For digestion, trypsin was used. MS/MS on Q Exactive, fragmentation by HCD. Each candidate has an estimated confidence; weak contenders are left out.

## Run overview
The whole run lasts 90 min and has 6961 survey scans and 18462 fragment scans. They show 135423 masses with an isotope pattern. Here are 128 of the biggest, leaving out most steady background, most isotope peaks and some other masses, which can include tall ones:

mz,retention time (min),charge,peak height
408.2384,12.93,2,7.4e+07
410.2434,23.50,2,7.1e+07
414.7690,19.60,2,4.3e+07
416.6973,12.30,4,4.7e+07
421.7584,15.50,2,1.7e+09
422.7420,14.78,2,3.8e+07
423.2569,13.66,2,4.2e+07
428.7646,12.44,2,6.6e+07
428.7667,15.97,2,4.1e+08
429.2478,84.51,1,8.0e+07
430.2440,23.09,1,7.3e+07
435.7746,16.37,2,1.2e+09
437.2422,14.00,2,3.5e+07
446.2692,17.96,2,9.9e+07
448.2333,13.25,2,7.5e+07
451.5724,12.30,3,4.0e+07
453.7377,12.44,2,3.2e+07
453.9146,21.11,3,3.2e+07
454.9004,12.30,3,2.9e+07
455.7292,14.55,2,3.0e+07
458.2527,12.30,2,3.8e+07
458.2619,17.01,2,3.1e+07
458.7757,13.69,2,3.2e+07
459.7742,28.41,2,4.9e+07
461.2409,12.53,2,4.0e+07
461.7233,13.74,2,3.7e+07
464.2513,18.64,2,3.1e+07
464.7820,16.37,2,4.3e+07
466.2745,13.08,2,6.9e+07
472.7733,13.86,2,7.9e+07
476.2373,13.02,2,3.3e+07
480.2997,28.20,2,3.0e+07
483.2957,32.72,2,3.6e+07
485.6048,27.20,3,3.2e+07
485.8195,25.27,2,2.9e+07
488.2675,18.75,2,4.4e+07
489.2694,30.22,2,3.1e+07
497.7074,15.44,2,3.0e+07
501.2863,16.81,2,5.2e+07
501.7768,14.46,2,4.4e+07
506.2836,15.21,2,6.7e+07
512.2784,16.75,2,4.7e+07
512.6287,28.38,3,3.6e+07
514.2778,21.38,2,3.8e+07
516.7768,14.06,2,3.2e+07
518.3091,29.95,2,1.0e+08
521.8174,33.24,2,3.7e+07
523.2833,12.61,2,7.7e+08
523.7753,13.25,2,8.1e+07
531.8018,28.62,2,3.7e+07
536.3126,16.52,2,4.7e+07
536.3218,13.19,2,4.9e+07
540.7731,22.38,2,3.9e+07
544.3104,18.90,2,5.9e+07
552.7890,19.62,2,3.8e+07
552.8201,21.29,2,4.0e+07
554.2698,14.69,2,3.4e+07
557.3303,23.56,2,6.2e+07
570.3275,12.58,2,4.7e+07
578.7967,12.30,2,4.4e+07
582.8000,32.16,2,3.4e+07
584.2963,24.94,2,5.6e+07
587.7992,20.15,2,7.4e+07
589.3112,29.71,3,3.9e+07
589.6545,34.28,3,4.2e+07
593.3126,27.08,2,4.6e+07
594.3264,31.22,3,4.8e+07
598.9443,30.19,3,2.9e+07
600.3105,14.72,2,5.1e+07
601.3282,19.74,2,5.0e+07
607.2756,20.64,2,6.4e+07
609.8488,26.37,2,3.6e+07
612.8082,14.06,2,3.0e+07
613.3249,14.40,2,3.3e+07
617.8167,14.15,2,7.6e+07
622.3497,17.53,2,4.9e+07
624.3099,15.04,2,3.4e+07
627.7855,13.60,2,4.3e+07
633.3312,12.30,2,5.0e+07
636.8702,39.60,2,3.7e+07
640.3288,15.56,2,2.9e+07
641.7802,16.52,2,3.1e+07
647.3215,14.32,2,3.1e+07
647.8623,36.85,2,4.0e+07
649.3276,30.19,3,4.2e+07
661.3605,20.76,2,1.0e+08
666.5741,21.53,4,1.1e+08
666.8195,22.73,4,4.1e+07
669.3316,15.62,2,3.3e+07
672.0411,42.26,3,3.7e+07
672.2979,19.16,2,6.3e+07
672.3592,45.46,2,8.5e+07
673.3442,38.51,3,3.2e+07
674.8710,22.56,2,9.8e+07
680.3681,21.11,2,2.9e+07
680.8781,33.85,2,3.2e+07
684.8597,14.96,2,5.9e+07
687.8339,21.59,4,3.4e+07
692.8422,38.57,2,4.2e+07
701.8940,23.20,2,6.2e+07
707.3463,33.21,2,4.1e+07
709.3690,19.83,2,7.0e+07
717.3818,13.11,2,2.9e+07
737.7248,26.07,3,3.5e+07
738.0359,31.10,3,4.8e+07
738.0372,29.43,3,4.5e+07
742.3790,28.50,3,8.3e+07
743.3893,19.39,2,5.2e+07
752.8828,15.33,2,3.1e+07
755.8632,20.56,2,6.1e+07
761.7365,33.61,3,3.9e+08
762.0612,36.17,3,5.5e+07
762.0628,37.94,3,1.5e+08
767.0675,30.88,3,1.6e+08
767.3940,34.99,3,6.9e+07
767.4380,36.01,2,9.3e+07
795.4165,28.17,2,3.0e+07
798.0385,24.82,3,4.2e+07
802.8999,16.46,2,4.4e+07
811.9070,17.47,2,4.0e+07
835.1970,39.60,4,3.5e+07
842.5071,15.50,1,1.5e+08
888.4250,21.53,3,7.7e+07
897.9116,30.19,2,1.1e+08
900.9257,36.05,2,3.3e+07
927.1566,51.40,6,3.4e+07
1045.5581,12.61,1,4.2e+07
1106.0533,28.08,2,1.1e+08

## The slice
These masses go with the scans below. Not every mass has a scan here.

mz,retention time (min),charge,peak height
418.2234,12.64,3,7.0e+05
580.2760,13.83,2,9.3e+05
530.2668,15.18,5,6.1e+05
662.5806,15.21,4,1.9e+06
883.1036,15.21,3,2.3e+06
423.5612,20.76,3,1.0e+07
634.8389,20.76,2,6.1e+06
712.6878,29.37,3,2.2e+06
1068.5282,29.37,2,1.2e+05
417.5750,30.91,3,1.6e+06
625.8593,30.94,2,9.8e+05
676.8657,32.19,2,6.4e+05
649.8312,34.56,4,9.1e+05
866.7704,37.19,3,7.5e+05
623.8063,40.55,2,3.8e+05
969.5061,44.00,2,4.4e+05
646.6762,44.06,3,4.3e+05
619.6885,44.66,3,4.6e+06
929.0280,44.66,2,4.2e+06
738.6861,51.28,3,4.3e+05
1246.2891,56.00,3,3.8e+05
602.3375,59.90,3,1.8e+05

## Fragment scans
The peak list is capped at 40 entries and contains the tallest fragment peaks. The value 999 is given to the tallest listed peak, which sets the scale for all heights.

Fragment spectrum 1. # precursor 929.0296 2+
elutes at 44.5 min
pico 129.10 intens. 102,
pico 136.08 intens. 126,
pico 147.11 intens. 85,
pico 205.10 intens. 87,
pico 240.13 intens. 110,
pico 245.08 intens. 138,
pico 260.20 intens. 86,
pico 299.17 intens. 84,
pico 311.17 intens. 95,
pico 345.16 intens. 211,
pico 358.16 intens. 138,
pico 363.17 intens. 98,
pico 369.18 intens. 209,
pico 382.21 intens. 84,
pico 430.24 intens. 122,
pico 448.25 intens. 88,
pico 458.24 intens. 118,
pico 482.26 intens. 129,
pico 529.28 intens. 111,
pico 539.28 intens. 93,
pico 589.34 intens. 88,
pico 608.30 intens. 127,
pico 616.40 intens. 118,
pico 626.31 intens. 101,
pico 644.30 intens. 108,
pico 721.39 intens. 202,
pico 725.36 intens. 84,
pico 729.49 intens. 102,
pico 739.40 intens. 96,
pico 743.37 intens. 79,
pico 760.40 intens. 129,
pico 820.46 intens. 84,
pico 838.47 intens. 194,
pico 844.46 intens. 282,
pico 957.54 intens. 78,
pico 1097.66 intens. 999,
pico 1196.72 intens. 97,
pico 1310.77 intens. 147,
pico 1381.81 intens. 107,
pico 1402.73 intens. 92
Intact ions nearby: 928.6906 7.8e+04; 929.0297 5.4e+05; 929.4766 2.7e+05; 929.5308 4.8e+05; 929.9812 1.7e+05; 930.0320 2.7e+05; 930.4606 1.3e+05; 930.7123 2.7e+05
Ranking:
#1 FGGTLANVPAAELGSIVIK: 99%
Peaks accounted for:
| m/z | ion |
|---|---|
| 129.10 | y1-18 |
| 147.11 | y1 |
| 205.10 | b2 |
| 240.13 | internal PAA |
| 260.20 | y2 |
| 299.17 | internal LAN |
| 311.17 | internal NVP |
| 345.16 | b4-18 |
| 363.17 | b4 |
| 369.18 | internal PAAE |
| 382.21 | internal ANVP |
| 458.24 | b5-18 |
| 482.26 | internal PAAEL |
| 529.28 | b6-18 |
| 539.28 | internal PAAELG |
| 616.40 | y6 |
| 644.30 | b7-17 |
| 729.49 | y7 |
| 743.37 | b8-17 |
| 760.40 | b8 |
| 1097.66 | y11 |
| 1196.72 | y12 |
| 1310.77 | y13 |
| 1381.81 | y14 |

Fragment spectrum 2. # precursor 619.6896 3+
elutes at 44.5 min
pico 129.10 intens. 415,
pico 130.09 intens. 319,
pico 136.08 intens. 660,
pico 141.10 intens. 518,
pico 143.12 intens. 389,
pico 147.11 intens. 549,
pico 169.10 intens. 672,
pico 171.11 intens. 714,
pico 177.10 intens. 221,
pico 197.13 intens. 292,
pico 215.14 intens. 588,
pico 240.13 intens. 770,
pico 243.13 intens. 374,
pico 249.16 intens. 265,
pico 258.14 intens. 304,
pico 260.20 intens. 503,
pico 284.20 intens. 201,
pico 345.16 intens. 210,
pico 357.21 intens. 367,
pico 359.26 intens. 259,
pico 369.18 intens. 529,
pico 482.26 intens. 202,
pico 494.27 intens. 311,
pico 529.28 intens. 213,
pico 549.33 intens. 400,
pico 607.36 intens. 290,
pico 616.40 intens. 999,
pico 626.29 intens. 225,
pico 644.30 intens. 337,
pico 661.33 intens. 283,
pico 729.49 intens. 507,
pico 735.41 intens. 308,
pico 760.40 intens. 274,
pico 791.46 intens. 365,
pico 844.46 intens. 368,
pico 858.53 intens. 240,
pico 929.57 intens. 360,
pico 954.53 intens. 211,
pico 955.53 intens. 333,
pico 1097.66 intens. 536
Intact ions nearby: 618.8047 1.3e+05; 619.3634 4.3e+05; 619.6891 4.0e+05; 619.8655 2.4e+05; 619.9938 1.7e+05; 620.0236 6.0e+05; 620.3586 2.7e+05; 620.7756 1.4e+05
Same neutral mass as scan 1, in a different charge state and at about the same time. The peaks in common include scan 1's b8, y1, y2, y6, y7 and y11.
Ranking:
#1 FGGTLANVPAAELGSIVIK: 99%
Peaks accounted for:
| m/z | ion |
|---|---|
| 129.10 | y1-18 |
| 130.09 | y1-17 |
| 147.11 | y1 |
| 177.10 | a2 |
| 240.13 | internal PAA |
| 258.14 | internal LGS |
| 260.20 | y2 |
| 345.16 | b4-18 |
| 357.21 | internal GSIV |
| 359.26 | y3 |
| 369.18 | internal PAAE |
| 482.26 | internal PAAEL |
| 529.28 | b6-18 |
| 549.33 | y11(2+) |
| 616.40 | y6 |
| 644.30 | b7-17 |
| 661.33 | b7 |
| 729.49 | y7 |
| 760.40 | b8 |
| 858.53 | y8 |
| 929.57 | y9 |
| 1097.66 | y11 |

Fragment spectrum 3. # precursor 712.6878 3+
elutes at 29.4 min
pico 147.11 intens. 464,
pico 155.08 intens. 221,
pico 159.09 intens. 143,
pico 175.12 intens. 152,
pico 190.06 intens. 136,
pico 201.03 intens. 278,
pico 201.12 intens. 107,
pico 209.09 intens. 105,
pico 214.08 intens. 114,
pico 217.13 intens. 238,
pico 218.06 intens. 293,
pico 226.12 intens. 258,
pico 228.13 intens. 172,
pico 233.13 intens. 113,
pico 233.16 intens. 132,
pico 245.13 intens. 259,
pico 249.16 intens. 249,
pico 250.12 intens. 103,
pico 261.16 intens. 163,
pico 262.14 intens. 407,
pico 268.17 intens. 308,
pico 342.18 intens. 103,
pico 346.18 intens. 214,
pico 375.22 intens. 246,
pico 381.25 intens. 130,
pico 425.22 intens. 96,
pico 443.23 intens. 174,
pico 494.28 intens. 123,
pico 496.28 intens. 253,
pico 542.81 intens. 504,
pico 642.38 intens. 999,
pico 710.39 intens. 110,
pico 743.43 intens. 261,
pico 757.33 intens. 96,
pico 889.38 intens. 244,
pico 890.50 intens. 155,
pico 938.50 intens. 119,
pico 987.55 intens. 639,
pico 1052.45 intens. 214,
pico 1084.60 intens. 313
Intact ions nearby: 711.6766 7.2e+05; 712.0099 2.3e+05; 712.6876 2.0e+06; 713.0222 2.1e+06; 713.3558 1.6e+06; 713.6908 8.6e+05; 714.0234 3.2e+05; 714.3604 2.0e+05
Ranking:
#1 GC(cam)SDNKLNYPPFTPGILDK: 99%
Peaks accounted for:
| m/z | ion |
|---|---|
| 147.11 | y1 |
| 155.08 | internal PG |
| 190.06 | a2 |
| 217.13 | internal PF-28 |
| 218.06 | b2 |
| 228.13 | internal LN |
| 245.13 | internal PF |
| 262.14 | y2 |
| 268.17 | internal PGI |
| 342.18 | internal PPF |
| 346.18 | internal PFT |
| 375.22 | y3 |
| 381.25 | internal PGIL |
| 443.23 | internal PPFT |
| 494.28 | y9(2+) |
| 496.28 | internal PGILD |
| 542.81 | y10(2+) |
| 642.38 | y6 |
| 743.43 | y7 |
| 757.33 | b7-18 |
| 889.38 | b8 |
| 890.50 | y8 |
| 987.55 | y9 |
| 1052.45 | b9 |
| 1084.60 | y10 |

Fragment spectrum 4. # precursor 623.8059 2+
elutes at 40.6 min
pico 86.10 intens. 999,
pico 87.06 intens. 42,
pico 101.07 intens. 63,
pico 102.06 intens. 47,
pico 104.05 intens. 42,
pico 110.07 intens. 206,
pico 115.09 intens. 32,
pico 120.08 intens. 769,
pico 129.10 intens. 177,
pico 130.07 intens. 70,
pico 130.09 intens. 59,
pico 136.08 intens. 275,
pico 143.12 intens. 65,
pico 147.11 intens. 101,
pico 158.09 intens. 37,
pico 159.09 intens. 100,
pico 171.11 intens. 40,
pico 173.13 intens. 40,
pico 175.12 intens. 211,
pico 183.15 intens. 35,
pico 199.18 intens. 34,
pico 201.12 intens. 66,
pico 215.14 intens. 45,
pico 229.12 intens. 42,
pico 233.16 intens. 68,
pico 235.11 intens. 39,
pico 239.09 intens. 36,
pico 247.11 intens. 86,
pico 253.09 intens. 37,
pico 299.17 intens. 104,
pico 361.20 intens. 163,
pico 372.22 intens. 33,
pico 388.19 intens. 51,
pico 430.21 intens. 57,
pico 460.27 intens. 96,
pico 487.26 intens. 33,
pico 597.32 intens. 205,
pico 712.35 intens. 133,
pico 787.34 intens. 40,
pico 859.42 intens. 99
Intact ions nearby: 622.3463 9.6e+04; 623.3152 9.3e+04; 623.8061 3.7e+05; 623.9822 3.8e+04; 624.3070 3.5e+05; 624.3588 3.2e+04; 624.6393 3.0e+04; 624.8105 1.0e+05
Ranking:
#1 (pyro)-QYLFDHVWR: 99%
Peaks accounted for:
| m/z | ion |
|---|---|
| 86.10 | immonium L/I |
| 101.07 | immonium Q |
| 110.07 | immonium H |
| 120.08 | immonium F |
| 136.08 | immonium Y |
| 158.09 | y1-17 |
| 159.09 | immonium W |
| 175.12 | y1 |
| 247.11 | a2 |
| 253.09 | internal DH |
| 299.17 | y4(2+) |
| 361.20 | y2 |
| 388.19 | b3 |
| 430.21 | y6(2+) |
| 460.27 | y3 |
| 597.32 | y4 |
| 712.35 | y5 |
| 787.34 | b6 |
| 859.42 | y6 |

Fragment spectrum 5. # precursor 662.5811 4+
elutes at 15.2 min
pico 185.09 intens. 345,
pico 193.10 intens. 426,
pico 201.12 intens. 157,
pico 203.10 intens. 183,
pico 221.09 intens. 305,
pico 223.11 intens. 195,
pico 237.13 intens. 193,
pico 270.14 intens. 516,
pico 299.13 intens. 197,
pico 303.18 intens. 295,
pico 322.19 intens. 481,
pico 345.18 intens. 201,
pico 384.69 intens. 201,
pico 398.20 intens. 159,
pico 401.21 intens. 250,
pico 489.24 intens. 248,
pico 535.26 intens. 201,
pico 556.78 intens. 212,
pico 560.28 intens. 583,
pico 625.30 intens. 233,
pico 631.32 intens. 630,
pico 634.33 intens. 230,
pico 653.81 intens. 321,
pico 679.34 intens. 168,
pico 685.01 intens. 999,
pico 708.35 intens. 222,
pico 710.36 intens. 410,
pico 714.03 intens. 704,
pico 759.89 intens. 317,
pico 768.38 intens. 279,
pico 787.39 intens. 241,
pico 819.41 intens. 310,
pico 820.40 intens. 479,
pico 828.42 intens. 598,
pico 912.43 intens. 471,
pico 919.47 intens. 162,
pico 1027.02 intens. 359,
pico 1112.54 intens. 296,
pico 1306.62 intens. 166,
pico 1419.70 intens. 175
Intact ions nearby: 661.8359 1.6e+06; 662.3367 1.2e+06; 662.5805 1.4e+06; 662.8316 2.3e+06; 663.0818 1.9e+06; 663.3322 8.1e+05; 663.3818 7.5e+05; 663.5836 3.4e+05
Ranking:
#1 SSLGYSPSNVHVIGHSLGSHAAGEAGR: 99%
Peaks accounted for:
| m/z | ion |
|---|---|
| 185.09 | internal SP |
| 193.10 | internal GY-28 |
| 201.12 | internal SL |
| 221.09 | internal GY |
| 237.13 | internal VH |
| 270.14 | b3-18 |
| 299.13 | internal PSN |
| 303.18 | y3 |
| 345.18 | b4 |
| 384.69 | y8(2+) |
| 398.20 | internal PSNV |
| 489.24 | y5 |
| 535.26 | internal PSNVH |
| 556.78 | y12(2+) |
| 560.28 | y6 |
| 625.30 | y13(2+) |
| 631.32 | y7 |
| 634.33 | internal PSNVHV |
| 653.81 | y14(2+) |
| 685.01 | y21(3+) |
| 710.36 | y15(2+) |
| 714.03 | y22(3+) |
| 759.89 | y16(2+) |
| 768.38 | y8 |
| 787.39 | y24(3+) |
| 828.42 | y17(2+) |
| 912.43 | y10 |
| 1027.02 | y21(2+) |
| 1112.54 | y12 |
| 1306.62 | y14 |
| 1419.70 | y15 |

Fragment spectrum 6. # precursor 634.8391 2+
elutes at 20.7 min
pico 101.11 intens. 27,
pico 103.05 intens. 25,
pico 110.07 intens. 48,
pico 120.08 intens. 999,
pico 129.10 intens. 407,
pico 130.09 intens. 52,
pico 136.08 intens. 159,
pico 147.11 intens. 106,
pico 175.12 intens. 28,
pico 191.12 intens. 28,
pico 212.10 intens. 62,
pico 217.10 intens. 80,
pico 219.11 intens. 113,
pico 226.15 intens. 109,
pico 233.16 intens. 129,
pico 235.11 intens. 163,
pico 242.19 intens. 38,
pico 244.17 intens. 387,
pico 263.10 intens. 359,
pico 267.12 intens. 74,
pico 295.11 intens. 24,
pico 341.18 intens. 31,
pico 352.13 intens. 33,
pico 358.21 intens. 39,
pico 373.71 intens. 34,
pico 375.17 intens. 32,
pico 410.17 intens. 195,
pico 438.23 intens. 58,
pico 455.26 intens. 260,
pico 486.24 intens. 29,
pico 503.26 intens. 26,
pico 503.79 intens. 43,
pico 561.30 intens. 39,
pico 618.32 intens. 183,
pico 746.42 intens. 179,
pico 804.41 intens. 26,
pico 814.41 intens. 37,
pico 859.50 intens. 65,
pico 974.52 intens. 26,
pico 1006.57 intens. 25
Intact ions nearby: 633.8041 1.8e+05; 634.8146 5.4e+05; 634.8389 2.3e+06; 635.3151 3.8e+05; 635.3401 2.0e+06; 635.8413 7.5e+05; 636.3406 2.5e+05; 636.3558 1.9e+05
Ranking:
#1 FDFIKYPNPK: 99%
Peaks accounted for:
| m/z | ion |
|---|---|
| 101.11 | immonium K |
| 120.08 | immonium F |
| 129.10 | y1-18 |
| 130.09 | y1-17 |
| 136.08 | immonium Y |
| 147.11 | y1 |
| 212.10 | internal PN |
| 226.15 | y2-18 |
| 235.11 | a2 |
| 242.19 | internal IK |
| 244.17 | y2 |
| 263.10 | b2 |
| 341.18 | y3-17 |
| 358.21 | y3 |
| 373.71 | y6(2+) |
| 375.17 | internal YPN |
| 410.17 | b3 |
| 438.23 | y4-17 |
| 455.26 | y4 |
| 503.26 | internal KYPN |
| 503.79 | y8(2+) |
| 561.30 | y9(2+) |
| 618.32 | y5 |
| 746.42 | y6 |
| 814.41 | b6 |
| 859.50 | y7 |
| 1006.57 | y8 |

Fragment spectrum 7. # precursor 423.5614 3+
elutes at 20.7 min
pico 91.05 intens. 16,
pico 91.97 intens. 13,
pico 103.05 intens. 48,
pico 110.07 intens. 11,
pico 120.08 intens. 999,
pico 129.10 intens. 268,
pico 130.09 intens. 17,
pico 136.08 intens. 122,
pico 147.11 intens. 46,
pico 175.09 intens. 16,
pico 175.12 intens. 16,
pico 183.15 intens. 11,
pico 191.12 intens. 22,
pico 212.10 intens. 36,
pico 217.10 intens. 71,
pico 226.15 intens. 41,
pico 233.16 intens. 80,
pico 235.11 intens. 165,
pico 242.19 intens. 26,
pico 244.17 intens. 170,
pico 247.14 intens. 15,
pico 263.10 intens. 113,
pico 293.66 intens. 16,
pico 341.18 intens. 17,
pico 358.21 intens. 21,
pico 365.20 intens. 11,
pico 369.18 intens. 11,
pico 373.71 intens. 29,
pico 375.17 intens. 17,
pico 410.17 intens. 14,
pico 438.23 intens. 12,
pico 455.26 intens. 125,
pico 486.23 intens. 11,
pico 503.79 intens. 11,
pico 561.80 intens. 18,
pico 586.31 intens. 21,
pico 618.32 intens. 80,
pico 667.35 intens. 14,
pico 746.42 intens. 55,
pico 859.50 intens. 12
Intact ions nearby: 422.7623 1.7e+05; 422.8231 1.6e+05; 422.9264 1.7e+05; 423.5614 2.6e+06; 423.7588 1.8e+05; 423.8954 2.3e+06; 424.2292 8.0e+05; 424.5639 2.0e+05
The same neutral mass as scan 6, at another charge and at about the same time. The peaks in common include scan 6's y2, y3, y4, y5, y6, y6(2+), y7 and y8(2+).
Ranking:
#1 FDFIKYPNPK: 99%
Peaks accounted for:
| m/z | ion |
|---|---|
| 120.08 | immonium F |
| 129.10 | y1-18 |
| 130.09 | y1-17 |
| 136.08 | immonium Y |
| 147.11 | y1 |
| 212.10 | internal PN |
| 226.15 | y2-18 |
| 235.11 | a2 |
| 242.19 | internal IK |
| 244.17 | y2 |
| 263.10 | b2 |
| 341.18 | y3-17 |
| 358.21 | y3 |
| 365.20 | y6-17(2+) |
| 373.71 | y6(2+) |
| 375.17 | internal YPN |
| 410.17 | b3 |
| 438.23 | y4-17 |
| 455.26 | y4 |
| 503.79 | y8(2+) |
| 618.32 | y5 |
| 746.42 | y6 |
| 859.50 | y7 |

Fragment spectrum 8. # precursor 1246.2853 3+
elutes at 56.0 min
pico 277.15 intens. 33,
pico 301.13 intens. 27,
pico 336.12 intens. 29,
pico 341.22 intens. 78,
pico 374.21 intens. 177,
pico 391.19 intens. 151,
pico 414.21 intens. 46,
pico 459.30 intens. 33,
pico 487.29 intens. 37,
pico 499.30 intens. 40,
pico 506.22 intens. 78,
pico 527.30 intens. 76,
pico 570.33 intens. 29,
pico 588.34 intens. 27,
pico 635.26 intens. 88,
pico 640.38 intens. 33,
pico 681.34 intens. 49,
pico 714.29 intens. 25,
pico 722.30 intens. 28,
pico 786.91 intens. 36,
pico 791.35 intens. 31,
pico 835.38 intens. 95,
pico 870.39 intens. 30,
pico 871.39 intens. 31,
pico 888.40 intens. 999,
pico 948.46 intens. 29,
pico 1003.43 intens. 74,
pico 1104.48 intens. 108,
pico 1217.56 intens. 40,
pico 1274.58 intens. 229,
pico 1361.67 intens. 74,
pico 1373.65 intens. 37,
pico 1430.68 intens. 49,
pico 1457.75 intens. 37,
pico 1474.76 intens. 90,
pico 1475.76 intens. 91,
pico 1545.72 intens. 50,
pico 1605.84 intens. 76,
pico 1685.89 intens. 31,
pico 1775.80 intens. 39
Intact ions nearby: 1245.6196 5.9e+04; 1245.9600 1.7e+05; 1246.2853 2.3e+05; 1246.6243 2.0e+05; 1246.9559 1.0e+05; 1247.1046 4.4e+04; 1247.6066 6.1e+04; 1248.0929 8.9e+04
Ranking:
#1 LLNWIKEEYGDIPIYITEN(deam)GVGLTDPGVEDTDR picked at isotope +1: 90%
Peaks accounted for:
| m/z | ion |
|---|---|
| 277.15 | internal IY |
| 301.13 | internal NW |
| 336.12 | internal YGD |
| 341.22 | b3 |
| 374.21 | internal PIY |
| 391.19 | y3 |
| 414.21 | internal LNW |
| 487.29 | internal IPIY |
| 499.30 | a4 |
| 506.22 | y4 |
| 527.30 | b4 |
| 588.34 | internal PIYIT |
| 635.26 | y5 |
| 640.38 | b5 |
| 681.34 | b11(2+) |
| 791.35 | y7 |
| 870.39 | y8-18 |
| 888.40 | y8 |
| 1003.43 | y9 |
| 1104.48 | y10 |
| 1217.56 | y11 |
| 1274.58 | y12 |
| 1361.67 | b11 |
| 1373.65 | y13 |
| 1430.68 | y14 |
| 1474.76 | b12 |
| 1475.76 | b12 isotope |
| 1775.80 | y17 |

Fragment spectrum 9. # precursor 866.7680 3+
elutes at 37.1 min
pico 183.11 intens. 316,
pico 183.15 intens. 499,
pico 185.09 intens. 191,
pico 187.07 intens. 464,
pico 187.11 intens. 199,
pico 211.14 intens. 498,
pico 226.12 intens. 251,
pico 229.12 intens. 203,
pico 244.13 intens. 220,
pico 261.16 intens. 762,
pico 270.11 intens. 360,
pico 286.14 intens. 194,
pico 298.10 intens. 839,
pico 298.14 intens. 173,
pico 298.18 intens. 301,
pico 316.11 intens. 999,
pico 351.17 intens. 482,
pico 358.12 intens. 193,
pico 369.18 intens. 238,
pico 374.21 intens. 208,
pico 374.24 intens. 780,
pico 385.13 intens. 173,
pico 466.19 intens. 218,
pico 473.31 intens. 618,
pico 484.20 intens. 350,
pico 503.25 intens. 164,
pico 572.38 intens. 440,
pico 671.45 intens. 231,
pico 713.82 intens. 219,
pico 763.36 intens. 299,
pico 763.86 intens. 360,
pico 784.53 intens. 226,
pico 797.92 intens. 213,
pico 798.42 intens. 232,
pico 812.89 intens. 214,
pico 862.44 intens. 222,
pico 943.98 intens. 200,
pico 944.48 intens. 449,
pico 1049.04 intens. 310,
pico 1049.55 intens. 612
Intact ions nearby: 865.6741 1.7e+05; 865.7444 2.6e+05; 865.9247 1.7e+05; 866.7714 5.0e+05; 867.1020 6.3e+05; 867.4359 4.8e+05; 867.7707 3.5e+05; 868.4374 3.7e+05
Ranking:
#1 EGEVSPLYEC(cam)GDNNHLLVVVLNK: 98%
Peaks accounted for:
| m/z | ion |
|---|---|
| 183.15 | internal PL-28 |
| 185.09 | internal SP |
| 187.07 | b2 |
| 187.11 | internal VS |
| 211.14 | internal PL |
| 229.12 | internal EV |
| 244.13 | y2-17 |
| 261.16 | y2 |
| 286.14 | internal GEV |
| 298.10 | b3-18 |
| 298.18 | internal SPL |
| 316.11 | b3 |
| 374.21 | internal PLY |
| 374.24 | y3 |
| 473.31 | y4 |
| 484.20 | b5-18 |
| 503.25 | internal PLYE |
| 572.38 | y5 |
| 671.45 | y6 |
| 784.53 | y7 |
| 797.92 | y14(2+) |
| 798.42 | y14(2+) isotope |
| 862.44 | y15(2+) |
| 943.98 | y16(2+) |
| 944.48 | y16(2+) isotope |
| 1049.04 | y18(2+) |
| 1049.55 | y18(2+) isotope |

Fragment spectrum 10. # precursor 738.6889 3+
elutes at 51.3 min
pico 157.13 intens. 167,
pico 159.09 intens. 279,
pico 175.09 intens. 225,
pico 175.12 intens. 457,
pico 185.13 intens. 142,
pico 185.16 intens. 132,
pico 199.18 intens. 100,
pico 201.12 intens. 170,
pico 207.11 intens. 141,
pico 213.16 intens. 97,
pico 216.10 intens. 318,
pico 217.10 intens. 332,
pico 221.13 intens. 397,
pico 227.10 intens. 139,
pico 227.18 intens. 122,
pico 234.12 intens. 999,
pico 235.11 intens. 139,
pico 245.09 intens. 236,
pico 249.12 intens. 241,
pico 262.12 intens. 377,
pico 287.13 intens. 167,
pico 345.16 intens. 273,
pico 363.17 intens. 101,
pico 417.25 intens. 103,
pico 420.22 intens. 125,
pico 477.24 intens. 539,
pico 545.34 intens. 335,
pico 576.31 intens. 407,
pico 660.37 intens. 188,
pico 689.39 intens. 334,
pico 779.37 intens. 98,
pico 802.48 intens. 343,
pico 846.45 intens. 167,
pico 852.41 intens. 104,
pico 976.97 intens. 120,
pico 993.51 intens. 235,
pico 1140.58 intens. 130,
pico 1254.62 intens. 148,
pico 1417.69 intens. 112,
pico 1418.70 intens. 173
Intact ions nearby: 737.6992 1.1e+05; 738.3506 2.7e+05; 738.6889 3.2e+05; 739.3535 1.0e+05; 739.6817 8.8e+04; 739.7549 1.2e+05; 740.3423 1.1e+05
Ranking:
#1 NFTFSQAYNFFWDKIER picked at isotope +1: 90%
Peaks accounted for:
| m/z | ion |
|---|---|
| 159.09 | immonium W |
| 175.12 | y1 |
| 207.11 | internal FS-28 |
| 216.10 | internal SQ |
| 217.10 | internal FS-18 |
| 221.13 | internal FT-28 |
| 234.12 | a2 |
| 235.11 | internal FS |
| 245.09 | b2-17 |
| 249.12 | internal FT |
| 262.12 | b2 |
| 287.13 | y2-17 |
| 345.16 | b3-18 |
| 363.17 | b3 |
| 417.25 | y3 |
| 545.34 | y4 |
| 660.37 | y5 |
| 846.45 | y6 |
| 852.41 | y13(2+) |
| 993.51 | y7 |
| 1140.58 | y8 |
| 1254.62 | y9 |
| 1417.69 | y10 |
| 1418.70 | y10 isotope |

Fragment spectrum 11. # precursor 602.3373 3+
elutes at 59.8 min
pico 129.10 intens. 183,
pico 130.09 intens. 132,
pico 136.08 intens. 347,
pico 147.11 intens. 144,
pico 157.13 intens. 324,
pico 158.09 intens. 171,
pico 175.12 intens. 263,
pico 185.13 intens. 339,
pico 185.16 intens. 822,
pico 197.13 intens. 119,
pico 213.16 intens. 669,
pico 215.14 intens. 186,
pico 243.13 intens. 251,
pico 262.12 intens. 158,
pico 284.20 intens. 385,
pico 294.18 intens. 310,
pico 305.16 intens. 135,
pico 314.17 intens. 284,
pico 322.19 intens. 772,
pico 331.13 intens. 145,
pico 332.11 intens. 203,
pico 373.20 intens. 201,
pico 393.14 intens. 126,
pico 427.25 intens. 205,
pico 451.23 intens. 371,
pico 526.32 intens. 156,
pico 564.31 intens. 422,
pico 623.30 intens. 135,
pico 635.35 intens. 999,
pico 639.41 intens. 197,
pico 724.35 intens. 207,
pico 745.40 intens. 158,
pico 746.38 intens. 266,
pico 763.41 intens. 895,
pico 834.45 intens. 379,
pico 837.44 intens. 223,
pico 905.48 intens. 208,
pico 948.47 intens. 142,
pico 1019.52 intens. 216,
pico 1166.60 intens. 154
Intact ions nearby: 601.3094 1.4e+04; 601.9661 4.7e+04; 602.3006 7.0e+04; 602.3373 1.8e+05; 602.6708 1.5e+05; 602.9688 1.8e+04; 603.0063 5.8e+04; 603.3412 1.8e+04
Ranking:
#1 AIYDKSRANIILNGEK: 75%
Peaks accounted for:
| m/z | ion |
|---|---|
| 129.10 | y1-18 |
| 130.09 | y1-17 |
| 136.08 | immonium Y |
| 147.11 | y1 |
| 157.13 | a2 |
| 185.13 | b2 |
| 834.45 | b7 |
| 905.48 | b8 |
| 1019.52 | b9 |

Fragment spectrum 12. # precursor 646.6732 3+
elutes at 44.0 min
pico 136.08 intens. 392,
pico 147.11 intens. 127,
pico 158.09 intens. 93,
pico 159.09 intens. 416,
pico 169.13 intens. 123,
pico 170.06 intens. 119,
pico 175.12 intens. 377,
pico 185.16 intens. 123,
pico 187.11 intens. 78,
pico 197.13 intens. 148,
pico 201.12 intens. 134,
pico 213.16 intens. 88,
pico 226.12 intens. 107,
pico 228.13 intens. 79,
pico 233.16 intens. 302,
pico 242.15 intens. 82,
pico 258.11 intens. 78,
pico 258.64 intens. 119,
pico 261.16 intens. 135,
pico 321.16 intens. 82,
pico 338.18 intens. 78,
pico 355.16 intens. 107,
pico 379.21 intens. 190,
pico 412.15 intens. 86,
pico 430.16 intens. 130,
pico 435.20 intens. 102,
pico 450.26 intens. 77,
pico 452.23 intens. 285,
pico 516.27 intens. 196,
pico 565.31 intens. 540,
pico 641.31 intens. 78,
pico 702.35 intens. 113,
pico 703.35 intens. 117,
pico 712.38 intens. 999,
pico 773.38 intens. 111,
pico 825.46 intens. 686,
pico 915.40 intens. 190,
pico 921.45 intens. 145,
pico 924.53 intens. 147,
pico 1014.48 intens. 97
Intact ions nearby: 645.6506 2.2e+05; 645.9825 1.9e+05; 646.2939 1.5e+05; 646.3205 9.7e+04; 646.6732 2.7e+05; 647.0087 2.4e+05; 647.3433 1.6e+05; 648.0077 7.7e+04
Ranking:
#1 VDGTIQEGDVVIFINYR: 99%
Peaks accounted for:
| m/z | ion |
|---|---|
| 136.08 | immonium Y |
| 158.09 | y1-17 |
| 175.12 | y1 |
| 185.16 | internal VI-28 |
| 187.11 | a2 |
| 213.16 | internal VI |
| 228.13 | internal IN |
| 233.16 | internal IF-28 |
| 242.15 | internal IQ |
| 258.11 | internal QE |
| 261.16 | internal IF |
| 321.16 | y2-17 |
| 338.18 | y2 |
| 355.16 | b4-18 |
| 430.16 | internal QEGD |
| 435.20 | y3-17 |
| 452.23 | y3 |
| 565.31 | y4 |
| 712.38 | y5 |
| 825.46 | y6 |
| 915.40 | b9 |
| 924.53 | y7 |
| 1014.48 | b10 |

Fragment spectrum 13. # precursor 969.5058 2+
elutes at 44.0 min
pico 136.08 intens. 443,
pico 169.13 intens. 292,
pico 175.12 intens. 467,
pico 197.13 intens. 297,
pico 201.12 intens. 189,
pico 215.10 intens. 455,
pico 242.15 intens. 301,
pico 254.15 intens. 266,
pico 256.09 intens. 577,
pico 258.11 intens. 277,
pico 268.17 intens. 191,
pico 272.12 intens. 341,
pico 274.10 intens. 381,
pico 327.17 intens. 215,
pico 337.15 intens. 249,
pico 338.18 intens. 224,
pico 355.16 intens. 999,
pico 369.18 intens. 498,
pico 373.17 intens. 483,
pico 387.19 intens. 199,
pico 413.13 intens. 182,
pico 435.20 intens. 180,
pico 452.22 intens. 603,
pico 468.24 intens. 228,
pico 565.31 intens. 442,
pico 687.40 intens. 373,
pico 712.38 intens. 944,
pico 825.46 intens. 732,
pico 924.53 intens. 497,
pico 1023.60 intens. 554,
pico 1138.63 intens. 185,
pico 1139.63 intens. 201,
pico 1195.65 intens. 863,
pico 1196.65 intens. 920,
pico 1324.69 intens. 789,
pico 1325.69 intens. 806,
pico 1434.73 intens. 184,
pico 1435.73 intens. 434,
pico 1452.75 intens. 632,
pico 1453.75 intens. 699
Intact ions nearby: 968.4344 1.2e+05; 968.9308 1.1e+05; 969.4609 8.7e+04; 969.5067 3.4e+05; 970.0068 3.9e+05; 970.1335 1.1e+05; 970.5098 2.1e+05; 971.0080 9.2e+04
The same neutral mass as scan 12, at another charge and at about the same time. Recurring here: that scan's y1, y2, y3, y4, y5, y6 and y7.
Ranking:
#1 VDGTIQEGDVVIFINYR: 99%
Peaks accounted for:
| m/z | ion |
|---|---|
| 136.08 | immonium Y |
| 175.12 | y1 |
| 215.10 | b2 |
| 242.15 | internal IQ |
| 256.09 | internal DGT-18 |
| 258.11 | internal QE |
| 272.12 | b3 |
| 274.10 | internal DGT |
| 338.18 | y2 |
| 355.16 | b4-18 |
| 373.17 | b4 |
| 387.19 | internal DGTI |
| 435.20 | y3-17 |
| 452.22 | y3 |
| 468.24 | b5-18 |
| 565.31 | y4 |
| 712.38 | y5 |
| 825.46 | y6 |
| 924.53 | y7 |
| 1023.60 | y8 |
| 1138.63 | y9 |
| 1139.63 | y9 isotope |
| 1195.65 | y10 |
| 1196.65 | y10 isotope |
| 1324.69 | y11 |
| 1325.69 | y11 isotope |
| 1434.73 | y12-18 |
| 1435.73 | y12-17 |
| 1452.75 | y12 |
| 1453.75 | y12 isotope |

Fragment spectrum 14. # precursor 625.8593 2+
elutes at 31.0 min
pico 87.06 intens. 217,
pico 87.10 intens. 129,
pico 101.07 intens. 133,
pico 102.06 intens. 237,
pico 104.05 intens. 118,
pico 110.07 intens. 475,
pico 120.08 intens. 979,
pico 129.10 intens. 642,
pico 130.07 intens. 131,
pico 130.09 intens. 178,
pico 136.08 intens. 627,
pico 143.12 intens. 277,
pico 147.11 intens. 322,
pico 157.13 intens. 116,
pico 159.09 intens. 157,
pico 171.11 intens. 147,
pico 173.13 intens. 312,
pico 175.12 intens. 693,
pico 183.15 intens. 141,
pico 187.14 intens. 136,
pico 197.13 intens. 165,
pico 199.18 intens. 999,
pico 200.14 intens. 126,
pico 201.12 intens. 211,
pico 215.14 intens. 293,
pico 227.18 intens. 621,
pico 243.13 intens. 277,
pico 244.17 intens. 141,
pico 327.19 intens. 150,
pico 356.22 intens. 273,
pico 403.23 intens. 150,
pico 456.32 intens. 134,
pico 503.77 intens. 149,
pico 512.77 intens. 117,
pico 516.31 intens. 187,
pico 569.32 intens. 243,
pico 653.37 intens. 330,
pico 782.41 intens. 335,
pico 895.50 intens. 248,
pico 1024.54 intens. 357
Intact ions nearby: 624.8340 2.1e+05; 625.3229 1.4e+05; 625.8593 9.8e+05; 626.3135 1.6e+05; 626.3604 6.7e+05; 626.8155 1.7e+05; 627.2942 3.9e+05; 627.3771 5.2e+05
Ranking:
#1 ILEIEHLLDR: 99%
Peaks accounted for:
| m/z | ion |
|---|---|
| 102.06 | immonium E |
| 110.07 | immonium H |
| 175.12 | y1 |
| 199.18 | a2 |
| 215.14 | internal LE-28 |
| 227.18 | b2 |
| 243.13 | internal LE |
| 327.19 | y5(2+) |
| 356.22 | b3 |
| 403.23 | y3 |
| 503.77 | y8-18(2+) |
| 512.77 | y8(2+) |
| 516.31 | y4 |
| 569.32 | y9(2+) |
| 653.37 | y5 |
| 782.41 | y6 |
| 895.50 | y7 |
| 1024.54 | y8 |

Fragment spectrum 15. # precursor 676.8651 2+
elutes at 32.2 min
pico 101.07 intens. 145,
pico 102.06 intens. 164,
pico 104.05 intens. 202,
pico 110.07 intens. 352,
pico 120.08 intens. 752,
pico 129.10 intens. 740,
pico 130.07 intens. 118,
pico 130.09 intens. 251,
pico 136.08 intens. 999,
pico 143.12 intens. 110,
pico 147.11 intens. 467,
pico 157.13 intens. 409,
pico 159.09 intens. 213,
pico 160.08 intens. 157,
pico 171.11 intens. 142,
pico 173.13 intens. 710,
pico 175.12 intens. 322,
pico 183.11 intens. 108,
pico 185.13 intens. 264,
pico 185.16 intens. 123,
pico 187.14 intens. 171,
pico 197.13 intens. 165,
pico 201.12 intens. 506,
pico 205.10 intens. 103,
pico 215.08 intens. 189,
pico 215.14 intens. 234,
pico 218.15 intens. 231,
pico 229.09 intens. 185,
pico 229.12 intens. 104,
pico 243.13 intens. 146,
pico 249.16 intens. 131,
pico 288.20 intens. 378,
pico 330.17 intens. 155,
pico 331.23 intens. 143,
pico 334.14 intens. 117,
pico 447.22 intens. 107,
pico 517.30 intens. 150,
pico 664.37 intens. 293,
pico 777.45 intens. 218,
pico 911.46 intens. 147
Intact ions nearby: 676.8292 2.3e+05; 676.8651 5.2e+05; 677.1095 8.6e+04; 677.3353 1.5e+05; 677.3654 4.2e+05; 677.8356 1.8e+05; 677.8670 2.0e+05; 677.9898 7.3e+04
Ranking:
#1 LANNYLFADIAK: 99%
Peaks accounted for:
| m/z | ion |
|---|---|
| 120.08 | immonium F |
| 129.10 | y1-18 |
| 130.09 | y1-17 |
| 136.08 | immonium Y |
| 147.11 | y1 |
| 157.13 | a2 |
| 185.13 | b2 |
| 201.12 | y2-17 |
| 218.15 | y2 |
| 229.09 | internal NN |
| 229.12 | internal DI |
| 331.23 | y3 |
| 334.14 | internal FAD |
| 447.22 | internal LFAD |
| 517.30 | y5 |
| 664.37 | y6 |
| 777.45 | y7 |

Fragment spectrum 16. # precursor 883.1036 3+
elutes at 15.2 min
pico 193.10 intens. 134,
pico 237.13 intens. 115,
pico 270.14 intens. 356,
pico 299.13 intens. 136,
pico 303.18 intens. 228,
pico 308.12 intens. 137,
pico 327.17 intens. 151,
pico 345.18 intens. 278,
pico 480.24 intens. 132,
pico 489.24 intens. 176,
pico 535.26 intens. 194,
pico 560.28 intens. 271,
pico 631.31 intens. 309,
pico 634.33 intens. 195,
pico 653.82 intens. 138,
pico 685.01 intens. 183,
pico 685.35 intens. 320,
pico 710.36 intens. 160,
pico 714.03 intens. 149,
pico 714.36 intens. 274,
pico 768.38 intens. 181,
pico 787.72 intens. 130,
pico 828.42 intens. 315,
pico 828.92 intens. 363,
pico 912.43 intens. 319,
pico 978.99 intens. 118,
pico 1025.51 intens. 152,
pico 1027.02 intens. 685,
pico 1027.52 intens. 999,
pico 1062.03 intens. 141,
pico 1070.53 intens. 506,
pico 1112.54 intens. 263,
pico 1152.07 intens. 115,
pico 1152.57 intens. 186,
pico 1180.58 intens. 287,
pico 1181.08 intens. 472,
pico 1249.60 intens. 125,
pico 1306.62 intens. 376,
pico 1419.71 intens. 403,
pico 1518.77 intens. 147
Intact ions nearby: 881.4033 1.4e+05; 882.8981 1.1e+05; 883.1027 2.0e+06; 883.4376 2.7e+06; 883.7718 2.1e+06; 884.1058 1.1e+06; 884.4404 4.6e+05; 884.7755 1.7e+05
The same neutral mass as scan 5, in a different charge state and at about the same time. Shared peaks include that scan's y10, y12, y14, y14(2+), y15, y15(2+), y17(2+) and y21(2+).
Ranking:
#1 SSLGYSPSNVHVIGHSLGSHAAGEAGR: 99%
Peaks accounted for:
| m/z | ion |
|---|---|
| 237.13 | internal VH |
| 270.14 | b3-18 |
| 299.13 | internal PSN |
| 303.18 | y3 |
| 308.12 | internal GYS |
| 327.17 | b4-18 |
| 345.18 | b4 |
| 489.24 | y5 |
| 535.26 | internal PSNVH |
| 560.28 | y6 |
| 631.31 | y7 |
| 634.33 | internal PSNVHV |
| 653.82 | y14(2+) |
| 710.36 | y15(2+) |
| 768.38 | y8 |
| 828.42 | y17(2+) |
| 828.92 | y17(2+) isotope |
| 912.43 | y10 |
| 1025.51 | y11 |
| 1027.02 | y21(2+) |
| 1027.52 | y21(2+) isotope |
| 1062.03 | y22-17(2+) |
| 1070.53 | y22(2+) |
| 1112.54 | y12 |
| 1152.07 | y23(2+) |
| 1152.57 | y23(2+) isotope |
| 1180.58 | y24(2+) |
| 1181.08 | y24(2+) isotope |
| 1249.60 | y13 |
| 1306.62 | y14 |
| 1419.71 | y15 |
| 1518.77 | y16 |

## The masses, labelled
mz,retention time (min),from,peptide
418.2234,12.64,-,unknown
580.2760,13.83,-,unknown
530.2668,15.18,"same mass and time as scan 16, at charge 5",SSLGYSPSNVHVIGHSLGSHAAGEAGR
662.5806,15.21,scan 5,SSLGYSPSNVHVIGHSLGSHAAGEAGR
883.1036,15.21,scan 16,SSLGYSPSNVHVIGHSLGSHAAGEAGR
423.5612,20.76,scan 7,FDFIKYPNPK
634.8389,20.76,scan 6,FDFIKYPNPK
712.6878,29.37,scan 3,GC(cam)SDNKLNYPPFTPGILDK
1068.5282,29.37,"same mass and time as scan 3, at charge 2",GC(cam)SDNKLNYPPFTPGILDK
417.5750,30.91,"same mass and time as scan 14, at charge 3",ILEIEHLLDR
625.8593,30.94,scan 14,ILEIEHLLDR
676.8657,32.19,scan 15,LANNYLFADIAK
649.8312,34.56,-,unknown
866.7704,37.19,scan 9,EGEVSPLYEC(cam)GDNNHLLVVVLNK
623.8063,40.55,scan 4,(pyro)-QYLFDHVWR
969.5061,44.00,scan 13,VDGTIQEGDVVIFINYR
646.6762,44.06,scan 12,VDGTIQEGDVVIFINYR
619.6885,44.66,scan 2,FGGTLANVPAAELGSIVIK
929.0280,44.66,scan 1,FGGTLANVPAAELGSIVIK
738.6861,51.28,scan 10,NFTFSQAYNFFWDKIER picked at isotope +1
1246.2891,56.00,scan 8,LLNWIKEEYGDIPIYITEN(deam)GVGLTDPGVEDTDR picked at isotope +1
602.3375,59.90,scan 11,AIYDKSRANIILNGEK (uncertain)